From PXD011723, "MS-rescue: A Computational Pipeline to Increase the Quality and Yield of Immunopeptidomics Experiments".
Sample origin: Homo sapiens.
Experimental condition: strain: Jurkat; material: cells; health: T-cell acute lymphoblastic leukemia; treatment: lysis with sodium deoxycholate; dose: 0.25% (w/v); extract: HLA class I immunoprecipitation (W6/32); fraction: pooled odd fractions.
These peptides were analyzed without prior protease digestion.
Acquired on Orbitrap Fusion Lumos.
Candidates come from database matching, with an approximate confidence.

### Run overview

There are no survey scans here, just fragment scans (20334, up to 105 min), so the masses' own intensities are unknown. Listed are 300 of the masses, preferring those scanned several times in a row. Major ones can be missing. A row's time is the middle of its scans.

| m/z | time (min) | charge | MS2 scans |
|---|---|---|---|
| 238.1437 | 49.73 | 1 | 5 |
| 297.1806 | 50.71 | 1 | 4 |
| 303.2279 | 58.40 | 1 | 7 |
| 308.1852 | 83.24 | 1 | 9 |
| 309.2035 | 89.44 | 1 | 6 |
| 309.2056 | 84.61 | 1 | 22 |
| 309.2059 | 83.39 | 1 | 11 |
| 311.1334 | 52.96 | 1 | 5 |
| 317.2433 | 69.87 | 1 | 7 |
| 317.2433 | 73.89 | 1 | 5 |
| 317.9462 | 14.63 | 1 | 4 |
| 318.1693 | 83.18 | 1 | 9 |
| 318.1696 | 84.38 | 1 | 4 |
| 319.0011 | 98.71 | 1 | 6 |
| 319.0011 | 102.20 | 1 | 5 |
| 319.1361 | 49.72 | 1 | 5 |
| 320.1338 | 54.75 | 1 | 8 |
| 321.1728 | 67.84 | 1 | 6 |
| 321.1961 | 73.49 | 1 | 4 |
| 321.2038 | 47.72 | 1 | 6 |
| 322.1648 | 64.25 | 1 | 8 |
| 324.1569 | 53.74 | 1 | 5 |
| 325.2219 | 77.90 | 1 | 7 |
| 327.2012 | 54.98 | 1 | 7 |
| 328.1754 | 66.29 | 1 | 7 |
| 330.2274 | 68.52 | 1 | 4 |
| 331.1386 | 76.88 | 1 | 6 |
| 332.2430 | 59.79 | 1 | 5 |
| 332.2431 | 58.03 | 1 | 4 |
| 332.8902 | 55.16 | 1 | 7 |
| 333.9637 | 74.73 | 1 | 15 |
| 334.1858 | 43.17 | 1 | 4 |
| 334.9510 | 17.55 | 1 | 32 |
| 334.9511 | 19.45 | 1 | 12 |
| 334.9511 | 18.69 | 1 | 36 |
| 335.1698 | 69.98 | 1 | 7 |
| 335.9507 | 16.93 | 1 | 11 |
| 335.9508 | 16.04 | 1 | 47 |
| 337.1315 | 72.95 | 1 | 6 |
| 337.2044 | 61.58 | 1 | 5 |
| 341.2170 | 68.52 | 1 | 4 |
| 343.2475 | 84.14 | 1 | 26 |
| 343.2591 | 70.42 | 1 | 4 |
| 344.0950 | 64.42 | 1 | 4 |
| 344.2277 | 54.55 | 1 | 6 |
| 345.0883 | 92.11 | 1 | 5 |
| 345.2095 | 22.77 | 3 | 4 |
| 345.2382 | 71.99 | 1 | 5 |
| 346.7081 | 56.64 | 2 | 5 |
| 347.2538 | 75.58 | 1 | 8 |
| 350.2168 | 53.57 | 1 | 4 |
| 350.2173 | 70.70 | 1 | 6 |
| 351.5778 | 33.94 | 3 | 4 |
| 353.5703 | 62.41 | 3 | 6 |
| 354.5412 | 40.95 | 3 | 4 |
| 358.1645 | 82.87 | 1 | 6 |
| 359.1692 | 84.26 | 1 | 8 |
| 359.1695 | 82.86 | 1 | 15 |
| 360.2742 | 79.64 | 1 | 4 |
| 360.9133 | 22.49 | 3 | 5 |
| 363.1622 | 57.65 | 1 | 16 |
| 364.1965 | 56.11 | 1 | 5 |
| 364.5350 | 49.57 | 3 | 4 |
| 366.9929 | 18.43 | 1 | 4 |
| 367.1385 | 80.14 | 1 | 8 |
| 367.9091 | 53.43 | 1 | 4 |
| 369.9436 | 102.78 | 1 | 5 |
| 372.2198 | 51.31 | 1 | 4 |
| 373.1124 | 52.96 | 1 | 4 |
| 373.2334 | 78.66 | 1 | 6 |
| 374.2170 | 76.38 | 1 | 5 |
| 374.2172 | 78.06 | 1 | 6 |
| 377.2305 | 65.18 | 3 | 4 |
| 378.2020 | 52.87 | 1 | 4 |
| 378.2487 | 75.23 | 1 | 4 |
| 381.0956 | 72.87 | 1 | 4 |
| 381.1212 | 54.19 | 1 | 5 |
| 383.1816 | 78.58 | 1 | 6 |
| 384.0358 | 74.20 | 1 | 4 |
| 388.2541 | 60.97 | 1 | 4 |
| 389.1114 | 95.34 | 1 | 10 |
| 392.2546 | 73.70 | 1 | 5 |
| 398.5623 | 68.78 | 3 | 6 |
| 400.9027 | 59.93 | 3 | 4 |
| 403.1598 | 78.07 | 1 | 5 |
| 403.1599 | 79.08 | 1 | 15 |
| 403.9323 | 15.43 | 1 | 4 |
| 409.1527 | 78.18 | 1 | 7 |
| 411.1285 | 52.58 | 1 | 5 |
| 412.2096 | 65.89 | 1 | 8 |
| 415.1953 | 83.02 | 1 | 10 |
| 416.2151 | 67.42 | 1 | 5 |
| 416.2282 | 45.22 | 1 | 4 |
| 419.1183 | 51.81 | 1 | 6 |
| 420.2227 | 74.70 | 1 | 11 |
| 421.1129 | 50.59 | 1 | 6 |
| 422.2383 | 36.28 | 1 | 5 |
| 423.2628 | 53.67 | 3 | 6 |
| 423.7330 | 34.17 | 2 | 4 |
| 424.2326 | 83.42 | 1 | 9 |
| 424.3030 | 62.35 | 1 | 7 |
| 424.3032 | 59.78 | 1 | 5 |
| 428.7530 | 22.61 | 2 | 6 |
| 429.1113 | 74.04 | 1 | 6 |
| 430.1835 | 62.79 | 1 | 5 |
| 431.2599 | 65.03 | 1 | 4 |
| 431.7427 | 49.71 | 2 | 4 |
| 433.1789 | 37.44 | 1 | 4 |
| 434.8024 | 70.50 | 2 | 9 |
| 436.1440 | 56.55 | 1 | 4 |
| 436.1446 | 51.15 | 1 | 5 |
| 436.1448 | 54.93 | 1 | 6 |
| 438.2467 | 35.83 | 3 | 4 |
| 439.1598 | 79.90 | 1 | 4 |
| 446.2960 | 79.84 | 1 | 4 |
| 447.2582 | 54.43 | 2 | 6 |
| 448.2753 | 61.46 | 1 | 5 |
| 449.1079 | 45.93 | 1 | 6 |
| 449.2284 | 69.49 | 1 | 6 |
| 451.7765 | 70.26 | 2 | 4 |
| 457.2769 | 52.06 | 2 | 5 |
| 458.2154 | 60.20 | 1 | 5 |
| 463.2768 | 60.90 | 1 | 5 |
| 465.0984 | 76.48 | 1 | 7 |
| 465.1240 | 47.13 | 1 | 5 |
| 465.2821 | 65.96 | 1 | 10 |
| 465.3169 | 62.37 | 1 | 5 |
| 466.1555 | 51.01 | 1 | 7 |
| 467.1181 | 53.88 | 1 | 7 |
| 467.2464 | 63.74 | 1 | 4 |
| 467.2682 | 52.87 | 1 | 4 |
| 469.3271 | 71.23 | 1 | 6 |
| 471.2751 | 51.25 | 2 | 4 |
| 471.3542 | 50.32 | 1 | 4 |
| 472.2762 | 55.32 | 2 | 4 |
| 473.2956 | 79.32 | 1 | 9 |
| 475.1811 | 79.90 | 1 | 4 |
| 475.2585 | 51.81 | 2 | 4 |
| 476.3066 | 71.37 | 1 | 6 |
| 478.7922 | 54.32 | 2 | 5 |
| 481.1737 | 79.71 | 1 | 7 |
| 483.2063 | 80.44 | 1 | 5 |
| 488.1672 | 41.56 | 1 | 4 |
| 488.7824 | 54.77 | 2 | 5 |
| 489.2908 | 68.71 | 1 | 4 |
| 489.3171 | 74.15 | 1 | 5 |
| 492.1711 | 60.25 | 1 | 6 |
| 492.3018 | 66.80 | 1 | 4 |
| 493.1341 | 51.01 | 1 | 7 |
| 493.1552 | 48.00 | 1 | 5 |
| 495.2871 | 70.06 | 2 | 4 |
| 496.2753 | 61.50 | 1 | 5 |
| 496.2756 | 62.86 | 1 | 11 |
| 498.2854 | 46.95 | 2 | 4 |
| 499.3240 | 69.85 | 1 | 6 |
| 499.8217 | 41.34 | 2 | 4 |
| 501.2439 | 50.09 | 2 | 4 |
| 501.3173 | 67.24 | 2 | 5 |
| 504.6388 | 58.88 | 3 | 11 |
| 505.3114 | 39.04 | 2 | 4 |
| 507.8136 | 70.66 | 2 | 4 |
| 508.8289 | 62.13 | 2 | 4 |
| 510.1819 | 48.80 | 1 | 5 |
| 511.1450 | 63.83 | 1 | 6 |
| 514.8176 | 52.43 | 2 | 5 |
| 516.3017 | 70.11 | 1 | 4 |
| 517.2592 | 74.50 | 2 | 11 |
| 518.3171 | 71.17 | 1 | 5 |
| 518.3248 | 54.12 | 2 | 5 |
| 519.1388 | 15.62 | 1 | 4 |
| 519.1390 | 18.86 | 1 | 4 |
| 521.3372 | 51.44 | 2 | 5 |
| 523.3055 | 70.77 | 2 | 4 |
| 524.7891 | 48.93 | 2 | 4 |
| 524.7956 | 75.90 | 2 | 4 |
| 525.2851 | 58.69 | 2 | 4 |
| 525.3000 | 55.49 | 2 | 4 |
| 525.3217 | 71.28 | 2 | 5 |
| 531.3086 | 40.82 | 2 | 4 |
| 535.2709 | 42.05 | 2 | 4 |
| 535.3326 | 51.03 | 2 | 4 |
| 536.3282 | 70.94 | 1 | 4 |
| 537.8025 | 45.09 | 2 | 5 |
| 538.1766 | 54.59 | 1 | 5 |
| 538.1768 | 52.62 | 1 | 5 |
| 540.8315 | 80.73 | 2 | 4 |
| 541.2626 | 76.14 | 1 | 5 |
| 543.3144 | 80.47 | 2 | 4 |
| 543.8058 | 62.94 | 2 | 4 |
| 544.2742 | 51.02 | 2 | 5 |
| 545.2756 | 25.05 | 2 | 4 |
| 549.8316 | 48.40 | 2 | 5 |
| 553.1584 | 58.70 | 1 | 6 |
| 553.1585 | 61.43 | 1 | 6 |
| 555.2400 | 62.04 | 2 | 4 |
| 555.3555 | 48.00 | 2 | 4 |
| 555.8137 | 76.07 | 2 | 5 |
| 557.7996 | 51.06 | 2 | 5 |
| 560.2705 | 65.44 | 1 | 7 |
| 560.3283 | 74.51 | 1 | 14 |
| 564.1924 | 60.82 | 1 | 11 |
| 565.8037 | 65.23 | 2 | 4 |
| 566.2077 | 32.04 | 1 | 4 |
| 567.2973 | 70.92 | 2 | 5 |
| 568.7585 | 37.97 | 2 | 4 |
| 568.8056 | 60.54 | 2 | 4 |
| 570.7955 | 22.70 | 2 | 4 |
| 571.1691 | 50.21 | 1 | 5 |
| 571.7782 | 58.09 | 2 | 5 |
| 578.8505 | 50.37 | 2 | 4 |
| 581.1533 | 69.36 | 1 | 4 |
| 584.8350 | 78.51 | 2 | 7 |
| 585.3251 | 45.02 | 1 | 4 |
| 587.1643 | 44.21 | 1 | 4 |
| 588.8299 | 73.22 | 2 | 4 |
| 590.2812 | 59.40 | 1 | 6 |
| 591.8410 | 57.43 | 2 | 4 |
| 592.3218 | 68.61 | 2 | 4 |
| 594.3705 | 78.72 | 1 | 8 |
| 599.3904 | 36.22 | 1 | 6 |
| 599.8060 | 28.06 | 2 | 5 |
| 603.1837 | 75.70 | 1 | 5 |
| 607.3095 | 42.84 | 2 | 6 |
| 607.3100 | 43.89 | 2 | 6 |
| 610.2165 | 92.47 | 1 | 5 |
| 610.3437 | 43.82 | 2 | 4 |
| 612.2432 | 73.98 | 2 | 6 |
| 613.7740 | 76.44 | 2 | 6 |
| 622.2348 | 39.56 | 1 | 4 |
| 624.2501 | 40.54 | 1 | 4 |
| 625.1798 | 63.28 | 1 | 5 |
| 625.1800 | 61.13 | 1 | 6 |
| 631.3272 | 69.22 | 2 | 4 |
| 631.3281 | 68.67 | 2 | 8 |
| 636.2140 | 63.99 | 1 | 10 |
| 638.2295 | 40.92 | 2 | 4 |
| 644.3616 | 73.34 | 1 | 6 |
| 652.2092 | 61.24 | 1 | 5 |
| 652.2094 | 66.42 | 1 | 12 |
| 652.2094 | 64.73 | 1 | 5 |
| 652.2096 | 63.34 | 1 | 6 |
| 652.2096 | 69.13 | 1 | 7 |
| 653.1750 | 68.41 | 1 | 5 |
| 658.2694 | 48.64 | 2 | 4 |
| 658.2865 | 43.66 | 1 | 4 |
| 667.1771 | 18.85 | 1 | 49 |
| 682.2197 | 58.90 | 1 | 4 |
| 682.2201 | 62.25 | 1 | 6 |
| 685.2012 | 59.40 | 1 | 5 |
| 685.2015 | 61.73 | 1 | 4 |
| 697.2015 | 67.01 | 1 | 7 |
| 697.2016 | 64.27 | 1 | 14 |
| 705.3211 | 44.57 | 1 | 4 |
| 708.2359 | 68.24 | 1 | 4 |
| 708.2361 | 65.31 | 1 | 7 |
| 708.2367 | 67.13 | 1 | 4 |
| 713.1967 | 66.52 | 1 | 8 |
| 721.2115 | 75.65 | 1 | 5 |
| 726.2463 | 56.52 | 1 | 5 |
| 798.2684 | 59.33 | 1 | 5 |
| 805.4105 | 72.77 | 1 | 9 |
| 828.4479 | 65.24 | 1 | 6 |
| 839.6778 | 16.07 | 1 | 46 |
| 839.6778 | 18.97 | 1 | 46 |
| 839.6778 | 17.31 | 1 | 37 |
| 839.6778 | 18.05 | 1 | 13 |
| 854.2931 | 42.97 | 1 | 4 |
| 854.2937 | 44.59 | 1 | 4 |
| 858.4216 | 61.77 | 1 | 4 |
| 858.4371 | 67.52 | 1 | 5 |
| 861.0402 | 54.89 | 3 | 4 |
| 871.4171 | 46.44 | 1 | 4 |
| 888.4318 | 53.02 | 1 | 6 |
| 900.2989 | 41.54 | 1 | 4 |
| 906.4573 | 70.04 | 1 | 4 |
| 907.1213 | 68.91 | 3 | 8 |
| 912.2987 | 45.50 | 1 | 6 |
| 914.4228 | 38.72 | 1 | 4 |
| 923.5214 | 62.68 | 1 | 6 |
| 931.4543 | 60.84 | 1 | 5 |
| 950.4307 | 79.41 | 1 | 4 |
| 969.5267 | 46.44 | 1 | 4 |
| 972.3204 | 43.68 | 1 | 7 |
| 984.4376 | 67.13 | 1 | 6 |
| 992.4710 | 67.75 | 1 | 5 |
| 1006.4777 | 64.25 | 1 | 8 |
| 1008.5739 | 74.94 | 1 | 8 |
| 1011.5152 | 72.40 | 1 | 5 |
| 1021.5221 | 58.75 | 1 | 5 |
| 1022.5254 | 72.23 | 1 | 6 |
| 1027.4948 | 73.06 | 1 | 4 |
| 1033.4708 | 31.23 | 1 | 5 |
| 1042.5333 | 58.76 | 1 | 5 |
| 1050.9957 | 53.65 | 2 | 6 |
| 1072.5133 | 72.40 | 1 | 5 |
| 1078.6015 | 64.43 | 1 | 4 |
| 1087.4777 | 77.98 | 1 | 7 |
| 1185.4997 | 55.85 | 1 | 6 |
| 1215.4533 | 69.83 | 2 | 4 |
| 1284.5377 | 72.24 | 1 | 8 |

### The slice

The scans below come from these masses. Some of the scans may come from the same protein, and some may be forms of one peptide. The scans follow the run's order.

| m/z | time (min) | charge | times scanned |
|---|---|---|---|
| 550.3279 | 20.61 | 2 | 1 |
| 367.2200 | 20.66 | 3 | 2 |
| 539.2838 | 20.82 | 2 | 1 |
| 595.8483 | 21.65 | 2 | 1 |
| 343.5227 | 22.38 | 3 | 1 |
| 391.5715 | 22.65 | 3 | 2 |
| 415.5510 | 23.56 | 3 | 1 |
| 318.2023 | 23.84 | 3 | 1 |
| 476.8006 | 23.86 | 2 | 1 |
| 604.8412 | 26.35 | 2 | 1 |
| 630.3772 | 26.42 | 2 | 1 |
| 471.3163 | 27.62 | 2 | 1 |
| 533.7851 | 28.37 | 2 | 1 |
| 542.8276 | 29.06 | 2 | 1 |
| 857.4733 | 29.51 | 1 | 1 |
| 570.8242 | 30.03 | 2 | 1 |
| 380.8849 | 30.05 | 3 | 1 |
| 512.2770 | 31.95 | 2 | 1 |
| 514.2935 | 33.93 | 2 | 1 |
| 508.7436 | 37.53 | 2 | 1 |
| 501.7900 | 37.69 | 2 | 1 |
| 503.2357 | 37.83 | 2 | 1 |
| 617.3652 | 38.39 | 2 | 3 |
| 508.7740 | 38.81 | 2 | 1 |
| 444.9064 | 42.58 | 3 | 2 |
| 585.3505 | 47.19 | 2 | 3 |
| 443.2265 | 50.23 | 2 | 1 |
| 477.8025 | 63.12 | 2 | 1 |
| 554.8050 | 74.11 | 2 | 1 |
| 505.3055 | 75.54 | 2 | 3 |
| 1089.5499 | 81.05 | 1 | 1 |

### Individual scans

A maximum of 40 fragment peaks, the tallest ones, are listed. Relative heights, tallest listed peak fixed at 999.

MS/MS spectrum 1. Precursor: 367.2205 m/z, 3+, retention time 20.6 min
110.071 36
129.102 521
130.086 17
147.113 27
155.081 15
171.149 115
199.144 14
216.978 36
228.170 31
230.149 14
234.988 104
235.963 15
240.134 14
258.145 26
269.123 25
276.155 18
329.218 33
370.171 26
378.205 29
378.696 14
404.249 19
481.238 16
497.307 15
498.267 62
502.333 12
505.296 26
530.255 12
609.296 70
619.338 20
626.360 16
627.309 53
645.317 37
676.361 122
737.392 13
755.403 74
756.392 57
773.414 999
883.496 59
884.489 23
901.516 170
Interpreted peaks: {"147.11": "y1 +K", "276.16": "y2 +E", "404.25": "y3 +K", "505.30": "y4 +T", "619.34": "y5 +N", "676.36": "y6 +G", "773.41": "y7 +P", "901.52": "y8 +K", "199.14": "b2 +VV", "129.10": "y1-H2O", "130.09": "y1-NH3", "258.15": "y2-H2O", "755.40": "y7-H2O", "756.39": "y7-NH3", "378.21": "y7-H2O²⁺", "378.70": "y7-NH3²⁺", "883.50": "y8-H2O", "884.49": "y8-NH3", "171.15": "a2", "155.08": "int(PG)", "228.17": "int(VK)", "230.15": "int(TK)", "269.12": "int(PGN)", "370.17": "int(PGNT)", "498.27": "int(PGNTK)", "627.31": "int(PGNTKE)"}
Rank 1: VVKPGNTKEK - firm, 99%

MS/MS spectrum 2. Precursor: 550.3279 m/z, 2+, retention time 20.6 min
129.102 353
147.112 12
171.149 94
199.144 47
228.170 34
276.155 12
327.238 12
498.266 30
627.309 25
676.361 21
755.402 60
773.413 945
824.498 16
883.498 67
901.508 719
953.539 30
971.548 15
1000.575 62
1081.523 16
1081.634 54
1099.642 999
The same neutral mass as scan 1, in a different charge state and at about the same time. Shared peaks include scan 1's b2, y1, y2, y6, y7 and y8.
Interpreted peaks: {"147.11": "y1 +K", "276.16": "y2 +E", "676.36": "y6", "773.41": "y7 +P", "901.51": "y8 +K", "1000.58": "y9 +V", "199.14": "b2 +VV", "327.24": "b3 +K", "824.50": "b8", "953.54": "b9 +E", "129.10": "y1-H2O", "755.40": "y7-H2O", "883.50": "y8-H2O", "171.15": "a2", "1099.64": "p", "228.17": "int(VK)", "498.27": "int(PGNTK)", "627.31": "int(PGNTKE)"}
Rank 1: VVKPGNTKEK - firm, 99%

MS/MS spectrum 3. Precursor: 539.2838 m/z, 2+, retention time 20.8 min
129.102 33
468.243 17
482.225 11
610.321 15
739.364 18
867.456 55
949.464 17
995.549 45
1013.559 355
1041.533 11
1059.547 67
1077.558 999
Interpreted peaks: {"482.23": "y4", "610.32": "y5 +K", "739.36": "y6 +E", "867.46": "y7 +K", "468.24": "b4", "129.10": "y1-H2O", "1077.56": "p"}
Rank 1: [-17.0265]-QVKEKSTM[+15.9949]K - good, 90%

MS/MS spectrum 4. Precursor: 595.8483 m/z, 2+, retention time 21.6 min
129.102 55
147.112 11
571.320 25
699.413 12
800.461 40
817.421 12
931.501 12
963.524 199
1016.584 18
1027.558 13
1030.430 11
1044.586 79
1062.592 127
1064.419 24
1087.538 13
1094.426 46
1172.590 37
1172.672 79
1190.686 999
Interpreted peaks: {"147.11": "y1 +K", "571.32": "y5", "699.41": "y6 +K", "800.46": "y7 +T", "963.52": "y8 +Y", "1062.59": "y9 +V", "931.50": "b8", "1044.59": "b9 +L", "129.10": "y1-H2O", "1027.56": "b9-NH3", "1016.58": "a9", "1190.69": "p"}
Rank 1: KVYTKSSHLK - firm, 99%

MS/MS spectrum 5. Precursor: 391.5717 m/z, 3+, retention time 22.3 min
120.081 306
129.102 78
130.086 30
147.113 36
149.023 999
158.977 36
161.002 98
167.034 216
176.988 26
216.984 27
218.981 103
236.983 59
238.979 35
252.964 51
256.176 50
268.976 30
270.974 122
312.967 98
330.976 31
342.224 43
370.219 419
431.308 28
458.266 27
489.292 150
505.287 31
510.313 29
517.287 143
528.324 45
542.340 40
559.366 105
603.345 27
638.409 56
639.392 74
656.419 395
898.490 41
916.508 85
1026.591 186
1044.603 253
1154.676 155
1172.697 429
Interpreted peaks: {"147.11": "y1 +K", "431.31": "y3 +RK", "559.37": "y4 +Q", "656.42": "y5 +P", "256.18": "b2 +RV", "370.22": "b3 +N", "517.29": "b4 +F", "898.49": "b7 +PQR", "1026.59": "b8 +K", "129.10": "y1-H2O", "130.09": "y1-NH3", "542.34": "y4-NH3", "639.39": "y5-NH3", "120.08": "b2-NH3²⁺", "505.29": "b8-NH3²⁺", "342.22": "a3", "489.29": "a4", "1172.70": "p", "510.31": "int(PQRK)"}
Rank 1: RVNFPQRKK - firm, 99%

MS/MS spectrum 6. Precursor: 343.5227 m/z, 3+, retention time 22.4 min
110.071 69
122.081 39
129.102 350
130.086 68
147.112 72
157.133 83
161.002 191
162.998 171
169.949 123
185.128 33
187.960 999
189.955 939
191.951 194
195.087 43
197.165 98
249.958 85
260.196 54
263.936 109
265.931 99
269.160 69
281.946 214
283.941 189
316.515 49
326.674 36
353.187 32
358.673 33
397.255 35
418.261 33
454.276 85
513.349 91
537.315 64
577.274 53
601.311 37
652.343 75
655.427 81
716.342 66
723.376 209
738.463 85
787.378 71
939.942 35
Interpreted peaks: {"147.11": "y1 +K", "260.20": "y2 +L", "397.26": "y3 +H", "454.28": "y4 +G", "601.31": "y5 +M[+15.9949]", "716.34": "y6 +D", "358.67": "y6²⁺", "787.38": "y7 +A", "129.10": "y1-H2O", "130.09": "y1-NH3", "537.32": "y5-CH4SO", "652.34": "y6-CH4SO", "326.67": "y6-CH4SO²⁺", "723.38": "y7-CH4SO", "110.07": "imm. H"}
Rank 1: KIADM[+15.9949]GHLK - good, 90%

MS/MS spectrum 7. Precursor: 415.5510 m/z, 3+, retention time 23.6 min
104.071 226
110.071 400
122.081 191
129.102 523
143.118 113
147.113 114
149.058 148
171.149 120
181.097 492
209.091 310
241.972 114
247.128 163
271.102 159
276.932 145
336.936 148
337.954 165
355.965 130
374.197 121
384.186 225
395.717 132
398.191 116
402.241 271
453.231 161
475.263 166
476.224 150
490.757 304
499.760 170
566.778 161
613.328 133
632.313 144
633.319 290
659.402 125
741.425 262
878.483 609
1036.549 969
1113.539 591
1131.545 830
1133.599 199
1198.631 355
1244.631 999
Interpreted peaks: {"247.13": "y2 +DL", "384.19": "y3 +H", "613.33": "y5 +TK", "741.43": "y6 +K", "878.48": "y7 +H", "475.26": "y8²⁺ +A", "1036.55": "y9 +S", "1133.60": "y10 +P", "209.09": "b2 +[-17.0265]-QP", "632.31": "b6", "499.76": "b9²⁺ +TKH", "1113.54": "b10 +D", "490.76": "b9-H2O²⁺", "181.10": "a2", "1244.63": "p", "110.07": "imm. H"}
Rank 1: [-17.0265]-QPSAHKTKHDL - firm, 99%

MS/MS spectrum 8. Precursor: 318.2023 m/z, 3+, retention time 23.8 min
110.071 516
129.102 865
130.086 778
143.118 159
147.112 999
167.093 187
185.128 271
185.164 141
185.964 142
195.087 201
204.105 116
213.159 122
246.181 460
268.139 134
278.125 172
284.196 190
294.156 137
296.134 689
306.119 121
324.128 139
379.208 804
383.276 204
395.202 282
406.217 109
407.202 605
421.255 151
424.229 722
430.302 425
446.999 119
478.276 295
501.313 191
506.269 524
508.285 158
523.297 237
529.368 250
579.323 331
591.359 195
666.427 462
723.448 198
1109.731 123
Interpreted peaks: {"147.11": "y1 +K", "246.18": "y2 +V", "430.30": "y4 +IA", "529.37": "y5 +V", "666.43": "y6 +H", "723.45": "y7 +G", "424.23": "b4", "523.30": "b5 +V", "129.10": "y1-H2O", "130.09": "y1-NH3", "406.22": "b4-H2O", "407.20": "b4-NH3", "204.11": "b4-NH3²⁺", "506.27": "b5-NH3", "167.09": "int(GH-CO)", "185.13": "int(IA)", "185.16": "int(VI-CO)", "195.09": "int(GH)", "213.16": "int(VI)", "278.13": "int(TGH-H2O)", "284.20": "int(VIA)", "294.16": "int(GHV)", "296.13": "int(TGH)", "395.20": "int(TGHV)", "421.26": "int(HVIA)", "110.07": "imm. H"}
Rank 1: KTGHVIAVK - firm, 99%

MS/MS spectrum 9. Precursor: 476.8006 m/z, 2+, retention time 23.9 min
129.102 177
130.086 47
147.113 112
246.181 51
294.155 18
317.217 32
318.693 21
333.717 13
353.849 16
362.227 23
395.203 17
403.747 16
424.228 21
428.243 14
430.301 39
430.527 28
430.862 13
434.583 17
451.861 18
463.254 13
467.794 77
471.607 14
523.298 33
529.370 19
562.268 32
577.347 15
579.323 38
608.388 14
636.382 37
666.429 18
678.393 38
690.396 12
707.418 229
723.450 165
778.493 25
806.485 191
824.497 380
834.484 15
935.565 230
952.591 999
Same neutral mass as scan 8, at another charge and at about the same time. Recurring here: scan 8's b4, b5, y1, y2, y4, y5, y6 and y7.
Interpreted peaks: {"147.11": "y1 +K", "246.18": "y2 +V", "317.22": "y3 +A", "430.30": "y4 +I", "529.37": "y5 +V", "666.43": "y6 +H", "333.72": "y6²⁺", "723.45": "y7 +G", "362.23": "y7²⁺", "824.50": "y8 +T", "424.23": "b4", "523.30": "b5 +V", "636.38": "b6 +I", "318.69": "b6²⁺", "707.42": "b7 +A", "806.49": "b8 +V", "403.75": "b8²⁺", "129.10": "y1-H2O", "130.09": "y1-NH3", "690.40": "b7-NH3", "608.39": "a6", "778.49": "a8", "467.79": "p-H2O²⁺", "952.59": "p", "294.16": "int(GHV)", "395.20": "int(TGHV)"}
Rank 1: KTGHVIAVK - firm, 99%

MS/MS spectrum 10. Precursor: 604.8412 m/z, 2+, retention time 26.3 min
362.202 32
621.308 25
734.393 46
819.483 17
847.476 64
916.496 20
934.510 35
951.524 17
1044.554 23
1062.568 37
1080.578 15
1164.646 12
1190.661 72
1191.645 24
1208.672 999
Interpreted peaks: {"362.20": "y3 +SQK", "951.52": "y8", "621.31": "b5", "734.39": "b6 +L", "847.48": "b7 +I", "934.51": "b8 +S", "1062.57": "b9 +Q", "916.50": "b8-H2O", "1044.55": "b9-H2O", "819.48": "a7", "1208.67": "p"}
Rank 1: RTPEHLISQK - firm, 99%

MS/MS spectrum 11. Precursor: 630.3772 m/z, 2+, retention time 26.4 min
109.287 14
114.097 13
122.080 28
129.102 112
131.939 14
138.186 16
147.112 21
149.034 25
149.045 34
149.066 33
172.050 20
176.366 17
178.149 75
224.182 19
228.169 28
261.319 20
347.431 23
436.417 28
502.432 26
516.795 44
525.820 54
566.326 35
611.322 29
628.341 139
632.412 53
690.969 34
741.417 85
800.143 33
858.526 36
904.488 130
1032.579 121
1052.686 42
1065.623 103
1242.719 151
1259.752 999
Interpreted peaks: {"147.11": "y1 +K", "628.34": "y5", "741.42": "y6 +L", "904.49": "y7 +Y", "1032.58": "y8 +K", "516.80": "y8²⁺", "566.33": "y9²⁺ +V", "228.17": "b2 +KV", "632.41": "b5 +KYL", "129.10": "y1-H2O"}
Rank 1: KVKYLPQQQK - firm, 99%

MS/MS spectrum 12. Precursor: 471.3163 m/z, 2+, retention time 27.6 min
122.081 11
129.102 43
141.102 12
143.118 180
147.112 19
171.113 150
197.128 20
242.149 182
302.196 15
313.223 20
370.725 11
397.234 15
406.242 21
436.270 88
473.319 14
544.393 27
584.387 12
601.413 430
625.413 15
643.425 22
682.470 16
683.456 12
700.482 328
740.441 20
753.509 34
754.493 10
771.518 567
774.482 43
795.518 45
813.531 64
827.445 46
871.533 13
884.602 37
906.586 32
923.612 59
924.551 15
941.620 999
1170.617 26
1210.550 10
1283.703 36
Interpreted peaks: {"147.11": "y1 +K", "544.39": "y4 +LRK", "601.41": "y5 +G", "700.48": "y6 +V", "771.52": "y7 +A", "884.60": "y8 +L", "171.11": "b2 +GL", "242.15": "b3 +A", "795.52": "b8", "129.10": "y1-H2O", "584.39": "y5-NH3", "683.46": "y6-NH3", "754.49": "y7-NH3", "143.12": "a2", "941.62": "p"}
Rank 1: GLAVGLRKK - firm, 99%

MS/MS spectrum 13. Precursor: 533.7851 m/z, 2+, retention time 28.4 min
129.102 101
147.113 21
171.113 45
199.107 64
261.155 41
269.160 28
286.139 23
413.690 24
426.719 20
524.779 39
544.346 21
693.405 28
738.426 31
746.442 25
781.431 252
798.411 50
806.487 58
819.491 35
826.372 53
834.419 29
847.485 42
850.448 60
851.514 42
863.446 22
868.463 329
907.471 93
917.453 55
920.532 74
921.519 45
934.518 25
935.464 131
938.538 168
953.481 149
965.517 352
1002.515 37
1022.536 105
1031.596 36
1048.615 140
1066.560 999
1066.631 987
Interpreted peaks: {"269.16": "y2 +HL", "781.43": "y7", "868.46": "y8 +S", "965.52": "y9 +P", "199.11": "b2 +TP", "286.14": "b3 +S", "798.41": "b8", "935.46": "b9 +H", "850.45": "y8-H2O", "917.45": "b9-H2O", "171.11": "a2", "907.47": "a9", "524.78": "p-H2O²⁺", "1066.56": "p"}
Rank 1: TPSPARSTHL - firm, 99%
Another precursor seems to contribute: KSLGHGLINK (2+, m/z 533.82): y1 147.11, y2 261.16, y5 544.35, b7 693.41, y7 738.43, b8 806.49, y8 851.51, b9 920.53, y9 938.54

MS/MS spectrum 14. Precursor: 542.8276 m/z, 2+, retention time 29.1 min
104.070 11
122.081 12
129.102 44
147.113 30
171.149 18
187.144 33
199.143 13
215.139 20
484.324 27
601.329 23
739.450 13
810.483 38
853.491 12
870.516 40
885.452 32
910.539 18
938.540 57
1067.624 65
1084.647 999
Interpreted peaks: {"147.11": "y1 +K", "601.33": "y6", "870.52": "y8 +LR", "215.14": "b2 +TL", "484.32": "b4 +LR", "739.45": "b7 +PGT", "810.48": "b8 +A", "938.54": "b9 +Q", "129.10": "y1-H2O", "853.49": "y8-NH3", "187.14": "a2", "1084.65": "p"}
Rank 1: TLLRPGTAQK - firm, 99%

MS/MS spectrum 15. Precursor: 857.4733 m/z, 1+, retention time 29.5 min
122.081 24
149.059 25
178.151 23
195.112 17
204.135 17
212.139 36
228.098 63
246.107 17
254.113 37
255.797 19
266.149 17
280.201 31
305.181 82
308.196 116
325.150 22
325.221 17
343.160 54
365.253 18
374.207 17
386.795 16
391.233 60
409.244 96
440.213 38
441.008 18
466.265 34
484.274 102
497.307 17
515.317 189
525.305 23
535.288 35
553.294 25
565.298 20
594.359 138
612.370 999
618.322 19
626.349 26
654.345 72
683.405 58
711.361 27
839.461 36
Interpreted peaks: {"204.14": "y2 +GK", "305.18": "y3 +T", "515.32": "y5 +PL", "612.37": "y6 +P", "683.41": "y7 +A", "246.11": "b3 +SSA", "343.16": "b4 +P", "440.21": "b5 +P", "553.29": "b6 +L", "654.35": "b7 +T", "711.36": "b8 +G", "497.31": "y5-H2O", "594.36": "y6-H2O", "325.15": "b4-H2O", "535.29": "b6-H2O", "626.35": "a7", "839.46": "p-H2O", "195.11": "int(PP)", "266.15": "int(APP)", "308.20": "int(PPL)", "409.24": "int(PPLT)", "466.27": "int(PPLTG)"}
Rank 1: SSAPPLTGK - firm, 99%

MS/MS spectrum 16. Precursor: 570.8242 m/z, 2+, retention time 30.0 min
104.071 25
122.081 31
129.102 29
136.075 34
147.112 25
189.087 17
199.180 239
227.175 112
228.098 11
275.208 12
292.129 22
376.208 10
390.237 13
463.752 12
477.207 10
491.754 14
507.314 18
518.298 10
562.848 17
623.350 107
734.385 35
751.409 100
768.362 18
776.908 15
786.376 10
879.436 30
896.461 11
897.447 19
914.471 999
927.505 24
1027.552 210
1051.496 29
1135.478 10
Interpreted peaks: {"147.11": "y1 +K", "275.21": "y2 +K", "623.35": "y5 +GQY", "751.41": "y6 +Q", "376.21": "y6²⁺", "914.47": "y7 +Y", "1027.55": "y8 +I", "227.18": "b2 +II", "390.24": "b3 +Y", "518.30": "b4 +Q", "129.10": "y1-H2O", "734.39": "y6-NH3", "897.45": "y7-NH3", "199.18": "a2", "292.13": "int(YQ)", "477.21": "int(YQGQ)", "136.08": "imm. Y"}
Rank 1: IIYQGQYKK - firm, 99%

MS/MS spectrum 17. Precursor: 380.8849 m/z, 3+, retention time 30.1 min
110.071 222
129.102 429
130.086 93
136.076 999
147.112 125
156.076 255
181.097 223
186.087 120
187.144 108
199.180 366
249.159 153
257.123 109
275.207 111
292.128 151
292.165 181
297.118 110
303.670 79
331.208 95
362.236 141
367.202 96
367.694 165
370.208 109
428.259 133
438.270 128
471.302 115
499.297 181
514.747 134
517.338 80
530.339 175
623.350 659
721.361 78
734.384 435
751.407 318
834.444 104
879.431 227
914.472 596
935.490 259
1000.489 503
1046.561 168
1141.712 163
The same neutral mass as scan 16, at another charge and at about the same time. Recurring here: that scan's y1, y2, y5, y6 and y7.
Interpreted peaks: {"147.11": "y1 +K", "275.21": "y2 +K", "438.27": "y3 +Y", "623.35": "y5 +GQ", "751.41": "y6 +Q", "914.47": "y7 +Y", "129.10": "y1-H2O", "130.09": "y1-NH3", "734.38": "y6-NH3", "367.69": "y6-NH3²⁺", "199.18": "a2", "186.09": "int(QG)", "292.13": "int(YQ)", "292.17": "int(YK)", "136.08": "imm. Y"}
Rank 1: IIYQGQYKK - firm, 99%

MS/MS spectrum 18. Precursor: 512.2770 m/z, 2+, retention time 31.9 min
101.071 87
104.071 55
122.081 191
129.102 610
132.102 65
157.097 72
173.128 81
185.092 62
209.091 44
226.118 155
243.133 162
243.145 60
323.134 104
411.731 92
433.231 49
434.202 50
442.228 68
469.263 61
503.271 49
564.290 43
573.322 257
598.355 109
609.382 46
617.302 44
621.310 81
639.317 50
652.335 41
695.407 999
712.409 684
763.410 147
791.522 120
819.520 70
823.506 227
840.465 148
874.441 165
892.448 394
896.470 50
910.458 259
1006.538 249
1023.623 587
Interpreted peaks: {"132.10": "y1 +L", "573.32": "y5", "209.09": "b2 +[-17.0265]-QP", "323.13": "b3 +N", "226.12": "b4²⁺ +K", "763.41": "b7 +PSK", "892.45": "b8 +E", "243.13": "y2-H2O", "434.20": "b4-NH3", "617.30": "b6-H2O", "874.44": "b8-H2O", "503.27": "p-H2O²⁺", "442.23": "int(PSKE)", "101.07": "imm. Q"}
Rank 1: [-17.0265]-QPNKPSKEL - firm, 99%

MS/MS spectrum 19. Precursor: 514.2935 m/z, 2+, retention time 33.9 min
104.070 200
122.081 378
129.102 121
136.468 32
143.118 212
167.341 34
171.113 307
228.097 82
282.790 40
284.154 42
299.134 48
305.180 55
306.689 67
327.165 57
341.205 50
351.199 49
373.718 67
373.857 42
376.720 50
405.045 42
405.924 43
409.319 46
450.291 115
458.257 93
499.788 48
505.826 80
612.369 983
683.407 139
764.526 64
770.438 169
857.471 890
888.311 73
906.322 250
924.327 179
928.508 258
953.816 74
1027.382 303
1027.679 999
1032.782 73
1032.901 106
Compared with scan 15, this peptide measures about 170.11 Da heavier. The peaks in common include scan 15's y3, y6 and y7.
Interpreted peaks: {"305.18": "y3 +TGK", "612.37": "y6 +PPL", "306.69": "y6²⁺", "683.41": "y7 +A", "770.44": "y8 +S", "857.47": "y9 +S", "928.51": "y10 +A", "171.11": "b2 +VA", "129.10": "y1-H2O", "376.72": "y8-H2O²⁺", "327.17": "b4-H2O", "143.12": "a2"}
Rank 1: VASSAPPLTGK - firm, 99%

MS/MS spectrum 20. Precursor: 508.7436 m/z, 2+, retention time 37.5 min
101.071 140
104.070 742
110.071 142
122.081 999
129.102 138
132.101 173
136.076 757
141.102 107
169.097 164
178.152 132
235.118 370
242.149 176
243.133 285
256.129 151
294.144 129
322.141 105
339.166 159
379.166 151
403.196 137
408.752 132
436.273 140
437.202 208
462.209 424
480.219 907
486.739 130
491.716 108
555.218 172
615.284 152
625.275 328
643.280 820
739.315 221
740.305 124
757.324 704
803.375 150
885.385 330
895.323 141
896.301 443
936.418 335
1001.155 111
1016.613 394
Interpreted peaks: {"132.10": "y1 +L", "235.12": "b2 +HP", "480.22": "b5 +SAS", "643.28": "b6 +Y", "322.14": "b6²⁺", "757.32": "b7 +N", "379.17": "b7²⁺", "885.39": "b8 +Q", "242.15": "y2-H2O", "243.13": "y2-NH3", "462.21": "b5-H2O", "625.28": "b6-H2O", "739.32": "b7-H2O", "740.31": "b7-NH3", "615.28": "a6", "256.13": "int(PSA)", "101.07": "imm. Q", "110.07": "imm. H", "136.08": "imm. Y"}
Rank 1: HPSASYNQL - firm, 99%

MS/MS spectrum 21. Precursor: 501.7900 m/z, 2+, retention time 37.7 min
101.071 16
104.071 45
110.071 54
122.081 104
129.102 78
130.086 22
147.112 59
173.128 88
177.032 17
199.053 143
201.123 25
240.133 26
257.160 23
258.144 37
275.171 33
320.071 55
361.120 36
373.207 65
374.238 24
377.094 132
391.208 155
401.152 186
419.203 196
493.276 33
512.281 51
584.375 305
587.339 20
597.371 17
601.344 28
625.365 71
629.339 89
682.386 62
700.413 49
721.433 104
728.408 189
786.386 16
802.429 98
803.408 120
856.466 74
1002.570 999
Interpreted peaks: {"147.11": "y1 +K", "275.17": "y2 +Q", "374.24": "y3 +V", "584.38": "y5 +PL", "721.43": "y6 +H", "419.20": "b4", "629.34": "b6 +PL", "728.41": "b7 +V", "856.47": "b8 +Q", "129.10": "y1-H2O", "130.09": "y1-NH3", "257.16": "y2-H2O", "258.14": "y2-NH3", "391.21": "a4", "601.34": "a6", "700.41": "a7", "493.28": "p-NH3²⁺", "1002.57": "p", "101.07": "imm. Q", "110.07": "imm. H"}
Rank 1: [-17.0265]-QVAHPLVQK - firm, 99%

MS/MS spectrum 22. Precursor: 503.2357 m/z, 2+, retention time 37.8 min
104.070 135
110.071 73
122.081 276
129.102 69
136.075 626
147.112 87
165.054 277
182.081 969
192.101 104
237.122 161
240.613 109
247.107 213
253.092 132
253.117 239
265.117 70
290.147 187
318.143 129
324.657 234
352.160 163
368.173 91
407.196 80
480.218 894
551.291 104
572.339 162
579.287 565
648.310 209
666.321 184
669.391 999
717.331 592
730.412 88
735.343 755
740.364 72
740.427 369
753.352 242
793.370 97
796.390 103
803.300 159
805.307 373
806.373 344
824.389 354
Interpreted peaks: {"182.08": "y1 +Y", "253.12": "y2 +A", "253.09": "b2 +HD", "352.16": "b3 +V", "480.22": "b4 +Q", "240.61": "b4²⁺", "579.29": "b5 +V", "290.15": "b5²⁺", "666.32": "b6 +S", "753.35": "b7 +S", "824.39": "b8 +A", "648.31": "b6-H2O", "324.66": "b6-H2O²⁺", "735.34": "b7-H2O", "368.17": "b7-H2O²⁺", "806.37": "b8-H2O", "551.29": "a5", "796.39": "a8", "110.07": "imm. H", "136.08": "imm. Y"}
Rank 1: HDVQVSSAY - firm, 99%

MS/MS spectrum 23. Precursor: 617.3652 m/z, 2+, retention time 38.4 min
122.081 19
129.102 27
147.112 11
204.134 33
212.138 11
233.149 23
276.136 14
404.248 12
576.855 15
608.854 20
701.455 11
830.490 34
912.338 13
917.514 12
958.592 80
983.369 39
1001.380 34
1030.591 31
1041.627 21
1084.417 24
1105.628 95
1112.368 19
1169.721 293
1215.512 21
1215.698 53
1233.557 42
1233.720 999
Interpreted peaks: {"147.11": "y1 +K", "204.13": "y2 +G", "404.25": "y4 +SI", "701.46": "y7 +ALL", "958.59": "y9 +KE", "1105.63": "y10 +M[+15.9949]", "276.14": "b2 +KM[+15.9949]", "830.49": "b7", "917.51": "b8 +S", "1030.59": "b9 +I", "129.10": "y1-H2O", "1041.63": "y10-CH4SO", "212.14": "b2-CH4SO", "608.85": "p-NH3²⁺", "1233.72": "p"}
Rank 1: KM[+15.9949]KEALLSIGK - firm, 99%

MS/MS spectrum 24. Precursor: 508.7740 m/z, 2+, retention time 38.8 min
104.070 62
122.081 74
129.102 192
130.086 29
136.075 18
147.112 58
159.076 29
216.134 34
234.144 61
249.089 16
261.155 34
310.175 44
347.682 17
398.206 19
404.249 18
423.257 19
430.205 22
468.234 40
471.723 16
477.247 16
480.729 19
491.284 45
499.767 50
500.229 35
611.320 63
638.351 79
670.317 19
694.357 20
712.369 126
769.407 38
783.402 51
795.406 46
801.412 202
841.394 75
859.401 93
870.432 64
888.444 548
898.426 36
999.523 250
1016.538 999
Interpreted peaks: {"147.11": "y1 +K", "234.14": "y2 +S", "404.25": "y4 +GL", "491.28": "y5 +S", "638.35": "y6 +F", "801.41": "y7 +Y", "888.44": "y8 +S", "216.13": "b2 +KS", "670.32": "b6", "783.40": "b7 +L", "870.43": "b8 +S", "129.10": "y1-H2O", "130.09": "y1-NH3", "499.77": "p-H2O²⁺", "1016.54": "p", "136.08": "imm. Y"}
Rank 1: KSYFSGLSK - firm, 99%
Another precursor seems to contribute: GTM[+15.9949]TGMLYK (2+, m/z 509.24): b2 159.08, y2 310.18, y3 423.26, y5 611.32, y6 712.37, y7 859.40

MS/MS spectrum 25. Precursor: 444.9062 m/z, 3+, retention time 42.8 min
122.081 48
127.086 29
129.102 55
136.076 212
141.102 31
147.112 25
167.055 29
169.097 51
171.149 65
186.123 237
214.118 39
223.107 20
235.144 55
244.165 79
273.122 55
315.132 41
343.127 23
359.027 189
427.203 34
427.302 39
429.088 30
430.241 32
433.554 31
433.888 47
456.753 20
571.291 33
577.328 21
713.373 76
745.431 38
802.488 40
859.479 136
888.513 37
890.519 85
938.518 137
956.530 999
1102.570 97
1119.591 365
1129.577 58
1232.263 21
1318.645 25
Interpreted peaks: {"147.11": "y1 +K", "244.17": "y2 +P", "745.43": "y6", "859.48": "y7 +N", "430.24": "y7²⁺", "956.53": "y8 +P", "1119.59": "y9 +Y", "214.12": "b2 +NV", "129.10": "y1-H2O", "938.52": "y8-H2O", "1102.57": "y9-NH3", "186.12": "a2", "713.37": "int(PNFRPT)", "136.08": "imm. Y"}
Rank 1: NVYPNFRPTPK - firm, 99%

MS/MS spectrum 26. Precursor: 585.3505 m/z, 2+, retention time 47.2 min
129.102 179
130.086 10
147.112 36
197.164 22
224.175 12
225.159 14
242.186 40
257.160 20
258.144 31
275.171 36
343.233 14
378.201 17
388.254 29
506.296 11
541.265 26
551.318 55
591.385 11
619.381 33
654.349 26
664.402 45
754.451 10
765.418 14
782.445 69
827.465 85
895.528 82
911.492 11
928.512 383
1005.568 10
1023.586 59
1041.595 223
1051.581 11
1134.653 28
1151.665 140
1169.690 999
Interpreted peaks: -
Rank 1: unidentified

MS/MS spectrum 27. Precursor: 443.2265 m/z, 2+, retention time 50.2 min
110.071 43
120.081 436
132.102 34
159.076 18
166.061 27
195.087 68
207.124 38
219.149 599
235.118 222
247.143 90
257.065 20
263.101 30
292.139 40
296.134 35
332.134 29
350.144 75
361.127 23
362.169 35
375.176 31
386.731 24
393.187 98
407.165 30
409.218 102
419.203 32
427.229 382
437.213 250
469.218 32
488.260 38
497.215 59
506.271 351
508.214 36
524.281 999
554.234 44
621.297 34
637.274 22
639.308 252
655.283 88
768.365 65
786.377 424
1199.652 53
Interpreted peaks: {"132.10": "y1 +L", "427.23": "y4 +HGT", "524.28": "y5 +P", "639.31": "y6 +D", "786.38": "y7 +F", "247.14": "b2 +VF", "362.17": "b3 +D", "409.22": "y4-H2O", "506.27": "y5-H2O", "621.30": "y6-H2O", "768.37": "y7-H2O", "219.15": "a2", "159.08": "int(GT)", "195.09": "int(HG)", "207.12": "int(PH-CO)", "235.12": "int(PH)", "263.10": "int(FD)", "292.14": "int(PHG)", "296.13": "int(HGT)", "350.14": "int(DPH)", "393.19": "int(PHGT)", "407.17": "int(DPHG)", "497.22": "int(FDPH)", "110.07": "imm. H", "120.08": "imm. F"}
Rank 1: VFDPHGTL - firm, 99%

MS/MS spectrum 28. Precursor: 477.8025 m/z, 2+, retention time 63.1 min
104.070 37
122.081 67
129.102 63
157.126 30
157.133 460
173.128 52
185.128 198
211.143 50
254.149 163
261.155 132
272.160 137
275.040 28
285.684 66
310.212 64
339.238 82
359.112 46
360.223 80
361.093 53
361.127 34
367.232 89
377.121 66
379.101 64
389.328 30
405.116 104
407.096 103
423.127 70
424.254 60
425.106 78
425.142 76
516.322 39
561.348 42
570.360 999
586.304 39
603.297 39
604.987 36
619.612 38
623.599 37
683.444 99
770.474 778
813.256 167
Interpreted peaks: {"261.16": "y2 +NK", "360.22": "y3 +V", "570.36": "y5 +PL", "285.68": "y5²⁺", "683.44": "y6 +I", "770.47": "y7 +S", "185.13": "b2 +AL", "272.16": "b3 +S", "129.10": "y1-H2O", "254.15": "b3-H2O", "367.23": "b4-H2O", "157.13": "a2", "211.14": "int(IP)", "310.21": "int(PLV)", "424.25": "int(PLVN)"}
Rank 1: ALSIPLVNK - firm, 99%

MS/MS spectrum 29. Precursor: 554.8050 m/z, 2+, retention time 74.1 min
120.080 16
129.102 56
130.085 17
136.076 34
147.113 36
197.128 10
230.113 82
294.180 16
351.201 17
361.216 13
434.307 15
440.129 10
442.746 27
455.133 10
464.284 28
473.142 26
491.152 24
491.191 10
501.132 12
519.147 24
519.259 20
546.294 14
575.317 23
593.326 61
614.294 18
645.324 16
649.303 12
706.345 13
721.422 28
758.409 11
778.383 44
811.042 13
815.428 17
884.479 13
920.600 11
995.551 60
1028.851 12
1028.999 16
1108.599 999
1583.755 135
Interpreted peaks: {"147.11": "y1 +K", "294.18": "y2 +F", "351.20": "y3 +G", "464.28": "y4 +L", "593.33": "y5 +E", "721.42": "y6 +K", "361.22": "y6²⁺", "884.48": "y7 +Y", "442.75": "y7²⁺", "645.32": "b5", "758.41": "b6 +L", "815.43": "b7 +G", "129.10": "y1-H2O", "130.09": "y1-NH3", "575.32": "y5-H2O", "197.13": "a2", "546.29": "p-NH3²⁺", "1108.60": "p", "120.08": "imm. F", "136.08": "imm. Y"}
Rank 1: [-17.0265]-QLYKELGFK - firm, 99%

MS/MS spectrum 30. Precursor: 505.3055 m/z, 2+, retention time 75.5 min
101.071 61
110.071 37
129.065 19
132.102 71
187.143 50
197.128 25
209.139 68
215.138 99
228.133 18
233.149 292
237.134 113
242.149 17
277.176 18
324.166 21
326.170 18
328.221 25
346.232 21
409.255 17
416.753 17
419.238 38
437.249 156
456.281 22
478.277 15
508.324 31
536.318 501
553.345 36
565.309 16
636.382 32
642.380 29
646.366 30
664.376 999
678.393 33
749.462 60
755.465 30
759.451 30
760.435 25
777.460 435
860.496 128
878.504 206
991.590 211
Interpreted peaks: {"132.10": "y1 +L", "233.15": "y2 +T", "346.23": "y3 +L", "237.13": "b2 +HV", "324.17": "b3 +S", "437.25": "b4 +L", "536.32": "b5 +V", "664.38": "b6 +Q", "777.46": "b7 +L", "878.50": "b8 +T", "215.14": "y2-H2O", "328.22": "y3-H2O", "456.28": "y4-H2O", "755.47": "y7-H2O", "419.24": "b4-H2O", "646.37": "b6-H2O", "759.45": "b7-H2O", "760.44": "b7-NH3", "860.50": "b8-H2O", "209.14": "a2", "409.26": "a4", "508.32": "a5", "636.38": "a6", "749.46": "a7", "228.13": "int(VQ)", "242.15": "int(QL)", "101.07": "imm. Q", "110.07": "imm. H"}
Rank 1: HVSLVQLTL - firm, 99%

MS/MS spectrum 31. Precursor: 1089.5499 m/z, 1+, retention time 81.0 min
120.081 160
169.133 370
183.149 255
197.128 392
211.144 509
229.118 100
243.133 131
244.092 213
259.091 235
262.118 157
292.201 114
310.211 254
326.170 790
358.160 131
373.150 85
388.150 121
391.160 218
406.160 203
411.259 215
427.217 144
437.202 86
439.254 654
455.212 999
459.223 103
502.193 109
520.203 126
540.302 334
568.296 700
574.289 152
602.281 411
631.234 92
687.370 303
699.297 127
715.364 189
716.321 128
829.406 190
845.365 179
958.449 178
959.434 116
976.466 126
Interpreted peaks: {"976.47": "y8", "211.14": "b2 +LP", "310.21": "b3 +V", "439.25": "b4 +E", "568.30": "b5 +E", "715.36": "b6 +F", "829.41": "b7 +N", "958.45": "b8 +E", "243.13": "y2-H2O", "959.43": "y8-NH3", "183.15": "a2", "411.26": "a4", "540.30": "a5", "687.37": "a6", "326.17": "int(PVE)", "358.16": "int(VEE)", "373.15": "int(EFN-H2O)", "388.15": "int(EEF-H2O)", "391.16": "int(EFN)", "406.16": "int(EEF)", "455.21": "int(PVEE)", "520.20": "int(EEFN)", "602.28": "int(PVEEF)", "716.32": "int(PVEEFN)", "120.08": "imm. F"}
Rank 1: LPVEEFNEL - good, 95%

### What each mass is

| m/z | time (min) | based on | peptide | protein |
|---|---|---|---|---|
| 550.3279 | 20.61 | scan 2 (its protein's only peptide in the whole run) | VVKPGNTKEK | FBXO34 (rests on one peptide) |
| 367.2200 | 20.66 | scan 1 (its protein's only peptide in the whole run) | VVKPGNTKEK | FBXO34 (rests on one peptide) |
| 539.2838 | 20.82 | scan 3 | [-17.0265]-QVKEKSTM[+15.9949]K | PIKFYVE |
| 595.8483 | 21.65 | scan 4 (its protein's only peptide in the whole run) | KVYTKSSHLK | KLF3 (or a close relative) (rests on one peptide) |
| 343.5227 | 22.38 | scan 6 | KIADM[+15.9949]GHLK | PCNA |
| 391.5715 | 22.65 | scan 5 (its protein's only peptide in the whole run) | RVNFPQRKK | NXF1 (rests on one peptide) |
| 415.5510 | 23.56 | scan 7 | [-17.0265]-QPSAHKTKHDL | CPSF2 |
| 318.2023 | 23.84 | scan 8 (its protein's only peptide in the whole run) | KTGHVIAVK | MAP2K7 (rests on one peptide) |
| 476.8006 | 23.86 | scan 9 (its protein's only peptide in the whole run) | KTGHVIAVK | MAP2K7 (rests on one peptide) |
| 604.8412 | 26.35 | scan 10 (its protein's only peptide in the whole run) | RTPEHLISQK | BRCA2 (rests on one peptide) |
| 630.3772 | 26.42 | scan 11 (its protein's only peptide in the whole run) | KVKYLPQQQK | PARP4 (rests on one peptide) |
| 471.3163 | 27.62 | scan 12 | GLAVGLRKK | CKAP5 |
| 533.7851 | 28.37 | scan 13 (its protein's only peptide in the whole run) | TPSPARSTHL | ESS2 (rests on one peptide) |
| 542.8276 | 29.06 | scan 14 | TLLRPGTAQK | POLD1 |
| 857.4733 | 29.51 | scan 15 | SSAPPLTGK | PATZ1 |
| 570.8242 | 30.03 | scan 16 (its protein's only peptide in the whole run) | IIYQGQYKK | INTS10 (rests on one peptide) |
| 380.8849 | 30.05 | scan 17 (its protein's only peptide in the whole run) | IIYQGQYKK | INTS10 (rests on one peptide) |
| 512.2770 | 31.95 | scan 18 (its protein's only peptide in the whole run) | [-17.0265]-QPNKPSKEL | SDAD1 (rests on one peptide) |
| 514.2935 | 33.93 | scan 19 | VASSAPPLTGK | PATZ1 |
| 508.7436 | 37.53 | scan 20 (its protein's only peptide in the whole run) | HPSASYNQL | JMJD1C (rests on one peptide) |
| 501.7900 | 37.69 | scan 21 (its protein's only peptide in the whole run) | [-17.0265]-QVAHPLVQK | FHIP1B (rests on one peptide) |
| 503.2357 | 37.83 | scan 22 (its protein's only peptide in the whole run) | HDVQVSSAY | TPD52L2 (rests on one peptide) |
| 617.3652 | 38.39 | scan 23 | KM[+15.9949]KEALLSIGK | FAM136A |
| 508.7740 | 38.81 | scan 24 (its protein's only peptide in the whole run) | KSYFSGLSK | ALAS1 (rests on one peptide) |
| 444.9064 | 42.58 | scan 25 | NVYPNFRPTPK | NDUFB4 |
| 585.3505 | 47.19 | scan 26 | no label | - |
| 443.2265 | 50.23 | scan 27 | VFDPHGTL | SMC2 |
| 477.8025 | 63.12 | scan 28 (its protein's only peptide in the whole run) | ALSIPLVNK | B3GLCT (rests on one peptide) |
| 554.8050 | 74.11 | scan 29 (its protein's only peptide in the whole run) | [-17.0265]-QLYKELGFK | PRXL2B (rests on one peptide) |
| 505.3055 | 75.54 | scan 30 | HVSLVQLTL | PCNA |
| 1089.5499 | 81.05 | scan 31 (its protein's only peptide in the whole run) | LPVEEFNEL | NFE2L1 (rests on one peptide) |

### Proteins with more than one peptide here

- Scans 6 and 30: 2 peptides of Proliferating cell nuclear antigen (PCNA, P12004). These scans cover residues 44-52 and 240-248 of its 261 residues.
- Scans 15 and 19: 2 peptides of POZ-, AT hook-, and zinc finger-containing protein 1 (PATZ1, Q9HBE1). These scans cover residues 254-264 of its 687 residues.